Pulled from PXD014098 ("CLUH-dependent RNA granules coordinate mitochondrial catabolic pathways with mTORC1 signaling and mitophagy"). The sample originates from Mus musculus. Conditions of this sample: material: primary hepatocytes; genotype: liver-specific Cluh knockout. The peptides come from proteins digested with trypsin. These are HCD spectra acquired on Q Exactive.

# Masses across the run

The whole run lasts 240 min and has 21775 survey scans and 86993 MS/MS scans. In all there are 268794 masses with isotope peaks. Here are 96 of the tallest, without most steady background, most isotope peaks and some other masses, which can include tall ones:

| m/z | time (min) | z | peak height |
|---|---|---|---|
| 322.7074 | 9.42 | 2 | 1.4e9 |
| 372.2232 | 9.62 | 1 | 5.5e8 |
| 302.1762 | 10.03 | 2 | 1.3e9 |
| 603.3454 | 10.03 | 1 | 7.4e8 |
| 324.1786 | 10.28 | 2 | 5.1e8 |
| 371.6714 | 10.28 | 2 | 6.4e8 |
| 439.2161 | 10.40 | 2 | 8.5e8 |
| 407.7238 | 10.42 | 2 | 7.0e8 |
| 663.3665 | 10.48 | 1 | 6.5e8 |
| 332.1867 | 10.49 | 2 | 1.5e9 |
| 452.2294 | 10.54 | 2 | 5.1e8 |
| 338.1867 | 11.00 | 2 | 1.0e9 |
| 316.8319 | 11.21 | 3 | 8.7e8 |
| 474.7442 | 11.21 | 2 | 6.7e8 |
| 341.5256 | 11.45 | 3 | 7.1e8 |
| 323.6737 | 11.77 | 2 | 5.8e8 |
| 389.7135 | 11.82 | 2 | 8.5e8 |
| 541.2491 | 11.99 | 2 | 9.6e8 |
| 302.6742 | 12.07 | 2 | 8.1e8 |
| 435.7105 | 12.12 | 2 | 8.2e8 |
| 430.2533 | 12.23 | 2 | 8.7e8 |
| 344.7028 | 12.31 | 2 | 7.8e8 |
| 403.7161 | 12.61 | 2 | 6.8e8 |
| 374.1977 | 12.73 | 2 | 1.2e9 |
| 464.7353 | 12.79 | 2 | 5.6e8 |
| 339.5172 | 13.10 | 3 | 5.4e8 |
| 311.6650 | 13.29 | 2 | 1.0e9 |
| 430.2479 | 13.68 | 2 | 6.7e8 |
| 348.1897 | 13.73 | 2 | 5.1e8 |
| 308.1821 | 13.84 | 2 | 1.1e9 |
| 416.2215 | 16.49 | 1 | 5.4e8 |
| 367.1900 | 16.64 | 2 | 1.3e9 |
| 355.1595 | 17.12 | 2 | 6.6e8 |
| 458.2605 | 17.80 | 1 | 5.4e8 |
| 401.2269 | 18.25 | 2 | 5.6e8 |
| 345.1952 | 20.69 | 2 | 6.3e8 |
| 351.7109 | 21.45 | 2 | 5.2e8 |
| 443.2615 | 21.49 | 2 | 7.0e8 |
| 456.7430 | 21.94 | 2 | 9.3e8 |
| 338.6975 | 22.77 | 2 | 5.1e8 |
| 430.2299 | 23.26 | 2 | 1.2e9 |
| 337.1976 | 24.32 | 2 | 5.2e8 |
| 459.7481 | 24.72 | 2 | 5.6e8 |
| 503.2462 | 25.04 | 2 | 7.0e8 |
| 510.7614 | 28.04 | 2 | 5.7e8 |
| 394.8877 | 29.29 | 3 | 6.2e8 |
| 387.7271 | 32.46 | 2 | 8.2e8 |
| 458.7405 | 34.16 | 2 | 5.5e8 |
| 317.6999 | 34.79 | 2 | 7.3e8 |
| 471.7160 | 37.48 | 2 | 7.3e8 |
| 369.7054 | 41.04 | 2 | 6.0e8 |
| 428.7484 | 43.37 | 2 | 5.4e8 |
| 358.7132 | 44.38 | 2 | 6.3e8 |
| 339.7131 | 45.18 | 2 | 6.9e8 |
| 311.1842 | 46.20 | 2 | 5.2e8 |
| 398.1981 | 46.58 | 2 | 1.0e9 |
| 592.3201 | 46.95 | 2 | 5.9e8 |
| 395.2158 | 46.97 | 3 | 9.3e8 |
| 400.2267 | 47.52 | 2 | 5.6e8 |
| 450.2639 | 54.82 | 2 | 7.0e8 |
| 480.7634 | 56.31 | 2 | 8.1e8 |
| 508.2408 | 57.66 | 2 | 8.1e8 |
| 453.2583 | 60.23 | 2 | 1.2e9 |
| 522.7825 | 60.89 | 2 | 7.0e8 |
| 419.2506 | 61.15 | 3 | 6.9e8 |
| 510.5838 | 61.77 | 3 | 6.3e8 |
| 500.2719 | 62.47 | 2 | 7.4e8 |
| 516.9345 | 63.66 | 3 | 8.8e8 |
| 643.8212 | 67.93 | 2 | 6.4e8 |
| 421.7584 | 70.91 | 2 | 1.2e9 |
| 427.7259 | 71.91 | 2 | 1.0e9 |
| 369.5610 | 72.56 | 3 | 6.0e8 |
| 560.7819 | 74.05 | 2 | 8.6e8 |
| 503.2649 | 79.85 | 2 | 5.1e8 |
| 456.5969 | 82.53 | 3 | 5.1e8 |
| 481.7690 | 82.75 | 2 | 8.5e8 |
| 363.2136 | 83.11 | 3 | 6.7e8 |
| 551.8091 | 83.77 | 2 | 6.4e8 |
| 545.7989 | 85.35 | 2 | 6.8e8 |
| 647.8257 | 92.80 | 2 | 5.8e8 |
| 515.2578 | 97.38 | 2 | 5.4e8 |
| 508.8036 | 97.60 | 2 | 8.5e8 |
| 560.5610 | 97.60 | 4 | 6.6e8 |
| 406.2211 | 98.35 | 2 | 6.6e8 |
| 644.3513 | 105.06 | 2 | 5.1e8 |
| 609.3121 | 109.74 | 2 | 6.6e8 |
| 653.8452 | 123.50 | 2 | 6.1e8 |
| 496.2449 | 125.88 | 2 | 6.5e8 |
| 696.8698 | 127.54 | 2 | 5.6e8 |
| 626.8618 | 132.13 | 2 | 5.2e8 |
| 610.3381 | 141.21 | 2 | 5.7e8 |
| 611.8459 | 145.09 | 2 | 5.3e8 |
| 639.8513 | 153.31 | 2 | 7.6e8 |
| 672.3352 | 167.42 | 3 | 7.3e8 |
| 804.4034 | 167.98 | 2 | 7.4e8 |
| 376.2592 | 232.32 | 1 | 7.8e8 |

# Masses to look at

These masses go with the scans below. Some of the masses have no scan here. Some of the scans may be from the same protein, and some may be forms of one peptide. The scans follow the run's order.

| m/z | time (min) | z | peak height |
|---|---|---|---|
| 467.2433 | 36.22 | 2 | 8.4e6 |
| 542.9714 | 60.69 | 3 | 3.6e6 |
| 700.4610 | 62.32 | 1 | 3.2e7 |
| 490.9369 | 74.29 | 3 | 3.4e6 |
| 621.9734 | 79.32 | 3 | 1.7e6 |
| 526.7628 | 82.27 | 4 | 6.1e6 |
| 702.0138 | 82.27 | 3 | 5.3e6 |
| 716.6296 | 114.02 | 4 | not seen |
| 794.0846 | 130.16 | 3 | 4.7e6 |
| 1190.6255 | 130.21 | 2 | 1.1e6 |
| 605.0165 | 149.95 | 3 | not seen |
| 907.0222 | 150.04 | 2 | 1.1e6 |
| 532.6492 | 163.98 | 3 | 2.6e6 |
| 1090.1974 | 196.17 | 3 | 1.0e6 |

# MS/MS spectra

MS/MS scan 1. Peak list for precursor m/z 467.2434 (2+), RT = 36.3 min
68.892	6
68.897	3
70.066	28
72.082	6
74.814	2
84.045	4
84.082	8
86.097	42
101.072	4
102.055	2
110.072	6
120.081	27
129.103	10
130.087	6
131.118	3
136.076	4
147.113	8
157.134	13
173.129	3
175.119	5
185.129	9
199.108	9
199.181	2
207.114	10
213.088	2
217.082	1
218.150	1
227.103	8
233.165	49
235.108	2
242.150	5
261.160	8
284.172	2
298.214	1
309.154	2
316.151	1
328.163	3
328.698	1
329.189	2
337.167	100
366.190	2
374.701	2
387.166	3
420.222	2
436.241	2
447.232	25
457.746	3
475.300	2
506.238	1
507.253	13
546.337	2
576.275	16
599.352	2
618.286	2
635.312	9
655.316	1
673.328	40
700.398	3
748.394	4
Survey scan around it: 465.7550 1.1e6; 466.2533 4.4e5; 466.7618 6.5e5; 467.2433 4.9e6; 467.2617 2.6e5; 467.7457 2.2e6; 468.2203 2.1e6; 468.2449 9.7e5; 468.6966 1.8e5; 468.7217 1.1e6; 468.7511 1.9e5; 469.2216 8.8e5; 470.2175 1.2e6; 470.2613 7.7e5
Best candidate: FIPEGSQR
Confidence: fairly confident, 95%
From: Lysosomal acid glucosylceramidase (Gba1, P17439)
Annotation: {"70.066": "Imm-P", "84.045": "Imm-E-H2O", "86.097": "Imm-L/I", "101.072": "Imm-Q", "102.055": "Imm-E", "120.081": "Imm-F", "175.119": "y1", "199.108": "internal PE-CO", "227.103": "internal PE", "233.165": "a2", "261.160": "b2", "328.163": "y6-H2O^2", "337.167": "y6^2", "447.232": "y4", "576.275": "y5", "655.316": "y6-H2O", "673.328": "y6"}
Probably co-isolated: ALLQSSASR, 2+, precursor 466.76. Ions: b2 185.129, b3 298.214, y4 420.222, y5 507.253, y6 635.312, y7 748.394

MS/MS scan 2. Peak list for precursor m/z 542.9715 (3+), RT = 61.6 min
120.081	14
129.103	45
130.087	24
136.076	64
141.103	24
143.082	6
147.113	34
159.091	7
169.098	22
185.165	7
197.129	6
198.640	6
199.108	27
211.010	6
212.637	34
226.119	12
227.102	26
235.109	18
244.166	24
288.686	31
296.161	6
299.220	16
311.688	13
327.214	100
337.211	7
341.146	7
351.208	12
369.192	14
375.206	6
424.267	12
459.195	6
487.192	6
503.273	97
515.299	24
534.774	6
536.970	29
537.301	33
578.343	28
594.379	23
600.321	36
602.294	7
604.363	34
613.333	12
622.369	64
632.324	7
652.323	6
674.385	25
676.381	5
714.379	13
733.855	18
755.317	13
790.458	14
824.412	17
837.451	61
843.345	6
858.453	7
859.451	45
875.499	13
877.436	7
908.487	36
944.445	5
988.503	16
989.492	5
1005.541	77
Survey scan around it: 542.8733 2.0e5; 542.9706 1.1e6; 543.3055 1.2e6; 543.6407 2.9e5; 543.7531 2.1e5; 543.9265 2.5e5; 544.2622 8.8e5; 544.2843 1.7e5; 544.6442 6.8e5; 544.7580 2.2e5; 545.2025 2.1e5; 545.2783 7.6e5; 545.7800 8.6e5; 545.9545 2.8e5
Best candidate: RAVPPTPAYELREK
Confidence: confident, 99%
From: Malonyl-CoA decarboxylase, mitochondrial (Mlycd, Q99J39)
Annotation: {"129.103": "y1-H2O", "130.087": "y1-NH3", "136.076": "Imm-Y", "141.103": "internal PA-CO", "147.113": "y1", "169.098": "internal PA", "197.129": "internal VP", "199.108": "internal PT", "212.637": "b4^2", "235.109": "internal AY", "296.161": "internal PPT", "299.220": "a3", "311.688": "b6^2", "327.214": "b3", "351.208": "b7-H2O^2", "424.267": "b4", "503.273": "y8^2", "536.970": "parent-H2O^3", "537.301": "parent-NH3^3", "604.363": "b6-H2O", "622.369": "b6", "674.385": "y5", "676.381": "b12^2", "790.458": "b8", "837.451": "y6", "908.487": "y7", "988.503": "y8-NH3", "1005.541": "y8"}

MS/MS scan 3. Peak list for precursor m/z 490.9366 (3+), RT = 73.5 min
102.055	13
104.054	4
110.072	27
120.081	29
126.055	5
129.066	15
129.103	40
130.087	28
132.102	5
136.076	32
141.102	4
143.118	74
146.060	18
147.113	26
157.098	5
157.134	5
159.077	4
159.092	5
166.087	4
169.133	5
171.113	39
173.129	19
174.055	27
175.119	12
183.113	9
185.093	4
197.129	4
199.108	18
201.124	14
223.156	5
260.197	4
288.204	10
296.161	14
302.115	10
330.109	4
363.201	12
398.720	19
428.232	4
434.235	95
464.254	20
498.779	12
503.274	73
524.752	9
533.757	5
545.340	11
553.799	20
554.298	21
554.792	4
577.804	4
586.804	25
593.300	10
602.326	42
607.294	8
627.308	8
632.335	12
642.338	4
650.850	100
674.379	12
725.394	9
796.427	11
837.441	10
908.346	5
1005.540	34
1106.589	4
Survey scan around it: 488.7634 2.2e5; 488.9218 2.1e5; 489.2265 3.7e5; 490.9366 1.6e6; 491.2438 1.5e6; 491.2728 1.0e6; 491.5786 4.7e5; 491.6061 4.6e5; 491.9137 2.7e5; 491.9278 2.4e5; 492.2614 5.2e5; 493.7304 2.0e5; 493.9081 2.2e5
Relative to scan 2, this peptide measures about 156.10 Da lighter. Shared peaks include that scan's y1, y5, y6, y8 and y8^2. Moved by the same mass: scan 2's b3 to 171.113 (b2 here).
Best candidate: AVPPTPAYELREK
Confidence: confident, 99%
From: Malonyl-CoA decarboxylase, mitochondrial (Mlycd, Q99J39)
Annotation: {"102.055": "Imm-E", "129.103": "y1-H2O", "130.087": "y1-NH3", "136.076": "Imm-Y", "143.118": "a2", "147.113": "y1", "169.133": "internal VP-CO", "171.113": "b2", "197.129": "internal VP", "199.108": "internal PT", "296.161": "internal PPT", "434.235": "y11^3", "464.254": "internal PPTPA", "503.274": "y8^2", "545.340": "y4", "553.799": "y9^2", "554.298": "y9^2 isotope", "602.326": "y10^2", "642.338": "y11-NH3^2", "650.850": "y11^2", "674.379": "y5", "837.441": "y6", "1005.540": "y8", "1106.589": "y9"}

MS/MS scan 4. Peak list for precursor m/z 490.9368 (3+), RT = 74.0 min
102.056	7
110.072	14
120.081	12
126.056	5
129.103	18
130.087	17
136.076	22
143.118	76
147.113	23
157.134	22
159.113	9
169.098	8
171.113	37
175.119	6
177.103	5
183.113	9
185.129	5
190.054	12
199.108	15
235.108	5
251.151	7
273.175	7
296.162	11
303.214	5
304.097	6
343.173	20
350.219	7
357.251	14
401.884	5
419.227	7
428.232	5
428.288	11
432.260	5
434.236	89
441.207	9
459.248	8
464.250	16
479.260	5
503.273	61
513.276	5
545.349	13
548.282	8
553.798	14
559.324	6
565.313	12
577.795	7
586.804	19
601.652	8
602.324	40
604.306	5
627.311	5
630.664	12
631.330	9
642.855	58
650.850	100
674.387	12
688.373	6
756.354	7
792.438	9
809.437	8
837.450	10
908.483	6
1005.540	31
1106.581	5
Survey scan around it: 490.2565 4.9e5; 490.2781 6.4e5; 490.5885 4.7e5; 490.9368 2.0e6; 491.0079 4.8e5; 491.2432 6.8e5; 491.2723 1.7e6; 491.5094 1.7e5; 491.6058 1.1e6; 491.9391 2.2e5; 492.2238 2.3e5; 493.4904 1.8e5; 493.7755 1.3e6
The same precursor as scan 3. Recurring here: scan 3's y6, y8, y8^2, y9, y9^2, y10^2, y11^2 and y11^3.
Best candidate: AVPPTPAYELREK
Confidence: confident, 99%
From: Malonyl-CoA decarboxylase, mitochondrial (Mlycd, Q99J39)
Annotation: {"102.056": "Imm-E", "129.103": "y1-H2O", "130.087": "y1-NH3", "136.076": "Imm-Y", "143.118": "a2", "147.113": "y1", "169.098": "internal PA", "171.113": "b2", "199.108": "internal PT", "235.108": "internal AY", "273.175": "y4^2", "296.162": "internal PPT", "401.884": "y10^3", "419.227": "y6^2", "432.260": "y3", "434.236": "y11^3", "464.250": "internal PPTPA", "503.273": "y8^2", "553.798": "y9^2", "602.324": "y10^2", "650.850": "y11^2", "674.387": "y5", "837.450": "y6", "908.483": "y7", "1005.540": "y8", "1106.581": "y9"}
Probably co-isolated: HLVESTNEMAPLK, 3+, precursor 490.25. Ions: b2 251.151, b3 350.219, y3 357.251, y4 428.288, b4 479.260, y6 688.373

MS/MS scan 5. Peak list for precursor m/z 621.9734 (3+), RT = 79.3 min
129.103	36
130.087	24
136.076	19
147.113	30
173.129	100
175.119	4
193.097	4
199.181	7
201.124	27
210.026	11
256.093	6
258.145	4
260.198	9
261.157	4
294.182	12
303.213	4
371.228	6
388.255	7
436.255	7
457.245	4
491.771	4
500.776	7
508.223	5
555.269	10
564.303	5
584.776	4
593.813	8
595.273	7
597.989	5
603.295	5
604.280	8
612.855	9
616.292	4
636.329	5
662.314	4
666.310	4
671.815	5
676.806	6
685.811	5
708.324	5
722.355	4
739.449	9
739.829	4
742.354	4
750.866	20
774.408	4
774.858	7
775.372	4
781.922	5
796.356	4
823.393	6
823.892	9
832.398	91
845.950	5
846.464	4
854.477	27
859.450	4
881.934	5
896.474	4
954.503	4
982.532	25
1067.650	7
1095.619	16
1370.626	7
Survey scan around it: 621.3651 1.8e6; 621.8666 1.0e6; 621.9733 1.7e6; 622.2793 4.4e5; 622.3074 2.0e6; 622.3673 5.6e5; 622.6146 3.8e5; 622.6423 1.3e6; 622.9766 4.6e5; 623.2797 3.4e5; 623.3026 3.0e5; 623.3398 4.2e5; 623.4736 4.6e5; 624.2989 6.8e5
Best candidate: TVYGNHTRFETTYFK
Confidence: confident, 99%
From: Acetyl-coenzyme A synthetase, cytoplasmic (Acss2, Q9QXG4)
Annotation: {"129.103": "y1-H2O", "130.087": "y1-NH3", "136.076": "Imm-Y", "147.113": "y1", "173.129": "a2", "201.124": "b2", "294.182": "y2", "457.245": "y3", "555.269": "y13^3", "603.295": "b10^2", "616.292": "parent-NH3^3", "722.355": "y11^2", "742.354": "y12-NH3^2", "750.866": "y12^2", "823.393": "y13-H2O^2", "823.892": "y13-NH3^2", "832.398": "y13^2", "881.934": "y14^2"}

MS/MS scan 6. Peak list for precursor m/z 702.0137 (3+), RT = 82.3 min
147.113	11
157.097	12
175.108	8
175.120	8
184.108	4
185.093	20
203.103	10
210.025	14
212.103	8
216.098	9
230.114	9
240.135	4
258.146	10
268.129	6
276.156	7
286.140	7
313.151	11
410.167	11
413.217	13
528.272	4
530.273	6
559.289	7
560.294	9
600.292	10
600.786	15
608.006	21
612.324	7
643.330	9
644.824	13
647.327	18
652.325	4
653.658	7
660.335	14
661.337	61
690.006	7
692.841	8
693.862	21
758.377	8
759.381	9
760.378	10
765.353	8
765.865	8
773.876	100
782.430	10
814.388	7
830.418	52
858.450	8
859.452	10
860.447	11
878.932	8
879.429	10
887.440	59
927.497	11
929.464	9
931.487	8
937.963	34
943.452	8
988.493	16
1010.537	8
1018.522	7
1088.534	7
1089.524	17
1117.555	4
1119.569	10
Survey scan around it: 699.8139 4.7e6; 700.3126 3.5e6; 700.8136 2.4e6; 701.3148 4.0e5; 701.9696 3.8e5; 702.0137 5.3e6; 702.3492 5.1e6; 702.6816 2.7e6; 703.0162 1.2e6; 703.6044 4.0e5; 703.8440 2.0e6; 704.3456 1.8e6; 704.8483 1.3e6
Best candidate: GATTNIC[Carbamidomethyl]YNVLDRNVHEK
Confidence: confident, 99%
From: Acetyl-coenzyme A synthetase, cytoplasmic (Acss2, Q9QXG4)
Annotation: {"147.113": "y1", "175.108": "internal TT-CO", "185.093": "internal TT-H2O", "203.103": "internal TT", "212.103": "b3-H2O", "216.098": "internal TN", "230.114": "b3", "258.146": "y2-H2O", "276.156": "y2", "313.151": "b4-H2O", "413.217": "y3", "612.324": "y10^2", "693.862": "y11^2", "773.876": "y12^2", "782.430": "y6", "830.418": "y13^2", "878.932": "y14-NH3^2", "879.429": "y14-NH3^2 isotope", "887.440": "y14^2", "937.963": "y15^2", "988.493": "y16^2", "1010.537": "y8"}

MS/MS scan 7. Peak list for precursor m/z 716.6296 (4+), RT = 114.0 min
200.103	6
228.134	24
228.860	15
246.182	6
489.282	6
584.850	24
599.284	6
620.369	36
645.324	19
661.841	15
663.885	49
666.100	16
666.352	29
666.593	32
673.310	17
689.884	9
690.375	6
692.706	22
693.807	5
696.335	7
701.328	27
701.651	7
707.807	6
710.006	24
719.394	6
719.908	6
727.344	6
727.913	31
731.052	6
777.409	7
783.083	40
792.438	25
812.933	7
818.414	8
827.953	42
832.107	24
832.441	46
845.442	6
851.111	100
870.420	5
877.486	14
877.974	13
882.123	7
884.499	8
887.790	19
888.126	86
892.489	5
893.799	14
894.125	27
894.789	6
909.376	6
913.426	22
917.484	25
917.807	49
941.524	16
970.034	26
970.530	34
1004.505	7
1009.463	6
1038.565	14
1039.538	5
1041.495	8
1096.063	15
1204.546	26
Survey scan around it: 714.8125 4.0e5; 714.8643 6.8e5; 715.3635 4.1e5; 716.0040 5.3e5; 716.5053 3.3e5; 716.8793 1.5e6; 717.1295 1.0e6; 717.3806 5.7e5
Best candidate: LAQGFGVDHGQVAEQSAGVLQLRQQAR
Confidence: confident, 99%
From: Malonyl-CoA decarboxylase, mitochondrial (Mlycd, Q99J39)
Annotation: {"200.103": "internal AQ", "228.134": "internal QV", "584.850": "y10^2", "620.369": "y11^2", "663.885": "y12^2", "692.706": "y19^3", "696.335": "b14-H2O^2", "719.394": "y13-NH3^2", "727.913": "y13^2", "731.052": "y20^3", "783.083": "y22^3", "792.438": "y14^2", "827.953": "y15^2", "832.107": "y23^3", "832.441": "y23^3 isotope", "851.111": "y24^3", "877.486": "y16^2", "893.799": "y25^3", "894.125": "y25^3 isotope", "917.484": "y26^3", "941.524": "y17^2", "970.034": "y18^2", "970.530": "y18^2 isotope", "1038.565": "y19^2", "1096.063": "y20^2"}

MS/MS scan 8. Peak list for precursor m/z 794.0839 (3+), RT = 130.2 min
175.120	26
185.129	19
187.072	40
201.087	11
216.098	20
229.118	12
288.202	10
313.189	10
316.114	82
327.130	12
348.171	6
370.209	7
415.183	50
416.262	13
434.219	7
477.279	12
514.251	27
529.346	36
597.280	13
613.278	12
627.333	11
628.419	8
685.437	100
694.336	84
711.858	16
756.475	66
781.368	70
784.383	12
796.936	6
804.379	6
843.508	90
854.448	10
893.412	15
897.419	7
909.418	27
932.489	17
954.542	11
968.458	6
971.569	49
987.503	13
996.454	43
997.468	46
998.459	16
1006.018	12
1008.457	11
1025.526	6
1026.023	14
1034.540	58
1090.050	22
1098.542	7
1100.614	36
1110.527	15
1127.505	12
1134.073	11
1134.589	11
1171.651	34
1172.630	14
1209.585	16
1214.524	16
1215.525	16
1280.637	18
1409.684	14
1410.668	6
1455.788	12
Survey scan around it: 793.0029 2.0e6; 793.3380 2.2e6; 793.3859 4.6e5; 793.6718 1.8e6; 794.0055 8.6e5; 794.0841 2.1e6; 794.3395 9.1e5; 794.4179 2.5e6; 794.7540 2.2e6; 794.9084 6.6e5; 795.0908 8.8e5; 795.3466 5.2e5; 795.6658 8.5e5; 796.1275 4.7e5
Best candidate: LAQGFGVDHGQVAEQSAGVLQLR
Confidence: confident, 99%
From: Malonyl-CoA decarboxylase, mitochondrial (Mlycd, Q99J39)
Annotation: {"175.120": "y1", "185.129": "b2", "201.087": "internal AE", "216.098": "internal QS", "288.202": "y2", "313.189": "b3", "370.209": "b4", "416.262": "y3", "477.279": "y9-H2O^2", "529.346": "y4", "628.419": "y5", "685.437": "y6", "756.475": "y7", "796.936": "y15^2", "804.379": "b16-NH3^2", "843.508": "y8", "854.448": "y16^2", "932.489": "y18^2", "954.542": "y9-NH3", "971.569": "y9", "1006.018": "y19^2", "1025.526": "y20-H2O^2", "1026.023": "y20-NH3^2", "1034.540": "y20^2", "1090.050": "y21-NH3^2", "1098.542": "y21^2", "1100.614": "y10", "1110.527": "b11", "1134.073": "y22^2", "1171.651": "y11", "1209.585": "b12", "1280.637": "b13", "1409.684": "b14", "1455.788": "y14"}

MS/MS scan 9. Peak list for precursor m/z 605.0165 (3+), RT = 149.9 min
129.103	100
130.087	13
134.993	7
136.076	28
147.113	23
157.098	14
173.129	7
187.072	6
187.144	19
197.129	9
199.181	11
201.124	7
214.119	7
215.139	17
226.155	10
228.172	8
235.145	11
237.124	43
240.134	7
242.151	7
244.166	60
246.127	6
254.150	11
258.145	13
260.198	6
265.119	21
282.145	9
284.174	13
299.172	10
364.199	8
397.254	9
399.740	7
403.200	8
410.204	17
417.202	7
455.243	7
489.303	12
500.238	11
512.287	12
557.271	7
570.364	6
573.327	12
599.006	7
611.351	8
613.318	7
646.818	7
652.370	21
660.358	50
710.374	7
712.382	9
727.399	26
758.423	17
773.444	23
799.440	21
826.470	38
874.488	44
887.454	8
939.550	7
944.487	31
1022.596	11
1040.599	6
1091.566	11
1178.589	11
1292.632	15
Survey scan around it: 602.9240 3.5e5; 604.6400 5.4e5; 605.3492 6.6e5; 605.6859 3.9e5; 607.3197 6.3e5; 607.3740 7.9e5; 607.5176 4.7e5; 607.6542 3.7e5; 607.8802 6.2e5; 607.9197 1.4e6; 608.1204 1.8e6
Best candidate: VKLEEQVLTISSEIPK
Confidence: confident, 99%
From: RAD50-interacting protein 1 (Rint1, Q8BZ36)
Annotation: {"129.103": "y1-H2O", "130.087": "y1-NH3", "147.113": "y1", "226.155": "y2-H2O", "228.172": "b2", "244.166": "y2", "364.199": "b6^2", "417.202": "internal ISSE", "500.238": "internal LEEQ", "512.287": "b9-NH3^2", "573.327": "y5", "599.006": "parent-H2O^3", "660.358": "y6", "710.374": "b6-NH3", "727.399": "b6", "773.444": "y7", "826.470": "b7", "874.488": "y8", "939.550": "b8", "1022.596": "b9-H2O", "1040.599": "b9"}
Probably co-isolated: GVTYVNSFGEFVDLHK, 3+, precursor 604.64. Ions: b2 157.098, b3 258.145, y2 284.174, y3 397.254, y5 611.351, y6 758.423, y8 944.487, y10 1178.589, y11 1292.632

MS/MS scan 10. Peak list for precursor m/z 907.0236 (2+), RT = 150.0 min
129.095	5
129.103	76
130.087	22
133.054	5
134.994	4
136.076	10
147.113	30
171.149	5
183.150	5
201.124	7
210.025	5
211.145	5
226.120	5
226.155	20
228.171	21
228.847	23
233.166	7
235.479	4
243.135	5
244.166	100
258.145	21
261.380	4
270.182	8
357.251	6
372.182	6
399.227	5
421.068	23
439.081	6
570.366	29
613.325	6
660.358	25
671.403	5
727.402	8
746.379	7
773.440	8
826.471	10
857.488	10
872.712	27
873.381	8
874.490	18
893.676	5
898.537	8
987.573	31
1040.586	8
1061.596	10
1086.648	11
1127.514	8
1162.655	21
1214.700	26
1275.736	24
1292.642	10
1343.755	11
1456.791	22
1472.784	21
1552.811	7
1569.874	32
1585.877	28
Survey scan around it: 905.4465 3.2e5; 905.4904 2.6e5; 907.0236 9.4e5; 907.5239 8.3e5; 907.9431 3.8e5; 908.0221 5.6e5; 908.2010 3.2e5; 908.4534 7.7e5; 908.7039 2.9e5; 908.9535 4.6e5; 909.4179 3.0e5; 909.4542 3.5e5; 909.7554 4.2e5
The same neutral mass as scan 9, in a different charge state and at about the same time. The peaks in common include scan 9's b2, b6, b7, y1, y2, y6, y7 and y8.
Best candidate: VKLEEQVLTISSEIPK
Confidence: confident, 99%
From: RAD50-interacting protein 1 (Rint1, Q8BZ36)
Annotation: {"129.103": "y1-H2O", "130.087": "y1-NH3", "147.113": "y1", "201.124": "internal IS", "211.145": "b2-NH3", "226.155": "y2-H2O", "228.171": "b2", "243.135": "internal LE", "244.166": "y2", "357.251": "y3", "660.358": "y6", "727.402": "b6", "773.440": "y7", "826.471": "b7", "857.488": "y15^2", "874.490": "y8", "987.573": "y9", "1086.648": "y10", "1214.700": "y11", "1343.755": "y12", "1456.791": "b13", "1472.784": "y13", "1569.874": "b14", "1585.877": "y14"}

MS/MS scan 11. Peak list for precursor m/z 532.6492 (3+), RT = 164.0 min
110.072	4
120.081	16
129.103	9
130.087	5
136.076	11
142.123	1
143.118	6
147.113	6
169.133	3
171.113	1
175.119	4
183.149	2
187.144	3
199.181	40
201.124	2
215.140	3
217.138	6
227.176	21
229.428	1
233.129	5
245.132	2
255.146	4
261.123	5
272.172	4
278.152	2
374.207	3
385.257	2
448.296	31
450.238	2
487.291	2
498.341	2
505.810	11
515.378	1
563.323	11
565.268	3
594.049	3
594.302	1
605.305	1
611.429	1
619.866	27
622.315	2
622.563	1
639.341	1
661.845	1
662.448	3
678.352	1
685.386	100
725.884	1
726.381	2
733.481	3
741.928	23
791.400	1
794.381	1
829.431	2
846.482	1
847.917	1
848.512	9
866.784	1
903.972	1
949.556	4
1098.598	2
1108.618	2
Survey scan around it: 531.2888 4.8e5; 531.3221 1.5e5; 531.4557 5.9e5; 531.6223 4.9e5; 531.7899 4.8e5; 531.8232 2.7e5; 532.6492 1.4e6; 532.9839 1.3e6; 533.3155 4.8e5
Best candidate: LLMLDDQRLLLPR
Confidence: confident, 99%
From: Lysosomal acid glucosylceramidase (Gba1, P17439)
Annotation: {"175.119": "y1", "199.181": "a2", "217.138": "internal LM-CO", "227.176": "b2", "245.132": "internal LM", "255.146": "y2-NH3", "272.172": "y2", "385.257": "y3", "448.296": "y7^2", "498.341": "y4", "505.810": "y8^2", "563.323": "y9^2", "611.429": "y5", "619.866": "y10^2", "685.386": "y11^2", "741.928": "y12^2", "1098.598": "b9", "1108.618": "y9-NH3"}

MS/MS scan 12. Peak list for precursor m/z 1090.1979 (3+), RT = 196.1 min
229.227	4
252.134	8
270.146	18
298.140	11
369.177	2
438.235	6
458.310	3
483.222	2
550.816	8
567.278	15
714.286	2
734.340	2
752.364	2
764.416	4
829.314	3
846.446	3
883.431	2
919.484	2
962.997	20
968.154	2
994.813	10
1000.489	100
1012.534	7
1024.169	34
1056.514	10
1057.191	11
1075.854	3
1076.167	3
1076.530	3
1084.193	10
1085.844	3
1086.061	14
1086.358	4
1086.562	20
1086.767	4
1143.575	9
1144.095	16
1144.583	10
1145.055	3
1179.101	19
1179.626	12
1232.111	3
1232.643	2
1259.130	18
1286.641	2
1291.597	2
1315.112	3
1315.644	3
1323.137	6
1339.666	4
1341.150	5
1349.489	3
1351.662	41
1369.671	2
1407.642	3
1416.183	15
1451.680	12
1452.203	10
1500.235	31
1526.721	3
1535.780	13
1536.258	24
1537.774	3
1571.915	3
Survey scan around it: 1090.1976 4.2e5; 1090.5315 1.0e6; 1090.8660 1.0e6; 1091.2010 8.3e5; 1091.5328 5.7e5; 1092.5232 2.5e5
Best candidate: TPAPAEGQC[Carbamidomethyl]ADFVSFYGGLAEASQRAELLGR
Confidence: confident, 99%
From: Malonyl-CoA decarboxylase, mitochondrial (Mlycd, Q99J39)
Annotation: {"252.134": "b3-H2O", "270.146": "b3", "298.140": "internal PAE", "369.177": "internal APAE", "438.235": "b5", "458.310": "y4", "483.222": "internal PAEGQ", "550.816": "y10^2", "567.278": "b6", "734.340": "b8-H2O", "752.364": "b8", "764.416": "y15^2", "919.484": "y17^2", "962.997": "y18^2", "1000.489": "y28^3", "1012.534": "y19^2", "1024.169": "y29^3", "1056.514": "y30^3", "1084.193": "parent-H2O^3", "1086.061": "y20^2", "1086.562": "y20^2 isotope", "1143.575": "y21^2", "1179.101": "y22^2", "1259.130": "y23^2", "1323.137": "y24^2", "1351.662": "y25^2", "1407.642": "y26-NH3^2", "1416.183": "y26^2", "1451.680": "y27^2", "1500.235": "y28^2", "1526.721": "y29-H2O^2"}

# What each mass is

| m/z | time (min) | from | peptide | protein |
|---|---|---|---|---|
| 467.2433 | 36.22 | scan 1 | FIPEGSQR | Gba1 |
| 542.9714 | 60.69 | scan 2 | RAVPPTPAYELREK | Mlycd |
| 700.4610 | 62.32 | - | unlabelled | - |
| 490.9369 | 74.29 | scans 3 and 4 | AVPPTPAYELREK | Mlycd |
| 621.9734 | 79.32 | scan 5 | TVYGNHTRFETTYFK | Acss2 |
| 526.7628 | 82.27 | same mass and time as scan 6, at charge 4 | GATTNIC[Carbamidomethyl]YNVLDRNVHEK | Acss2 |
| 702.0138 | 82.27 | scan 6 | GATTNIC[Carbamidomethyl]YNVLDRNVHEK | Acss2 |
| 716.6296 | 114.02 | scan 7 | LAQGFGVDHGQVAEQSAGVLQLRQQAR | Mlycd |
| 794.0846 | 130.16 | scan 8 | LAQGFGVDHGQVAEQSAGVLQLR | Mlycd |
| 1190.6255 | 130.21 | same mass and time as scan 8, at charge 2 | LAQGFGVDHGQVAEQSAGVLQLR | Mlycd |
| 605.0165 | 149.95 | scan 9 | VKLEEQVLTISSEIPK | Rint1 |
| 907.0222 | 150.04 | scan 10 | VKLEEQVLTISSEIPK | Rint1 |
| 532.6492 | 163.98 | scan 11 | LLMLDDQRLLLPR | Gba1 |
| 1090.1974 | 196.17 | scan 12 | TPAPAEGQC[Carbamidomethyl]ADFVSFYGGLAEASQRAELLGR | Mlycd |

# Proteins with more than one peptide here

- Scans 1 and 11: 2 peptides of Lysosomal acid glucosylceramidase (Gba1, P17439). These scans cover residues 296-308 and 444-451 of its 515 residues.
- Scans 2, 3, 4, 7, 8 and 12: 5 peptides of Malonyl-CoA decarboxylase, mitochondrial (Mlycd, Q99J39). These scans cover residues 45-116 of its 492 residues.
- Scans 5 and 6: 2 peptides of Acetyl-coenzyme A synthetase, cytoplasmic (Acss2, Q9QXG4). These scans cover residues 98-115 and 528-542 of its 701 residues.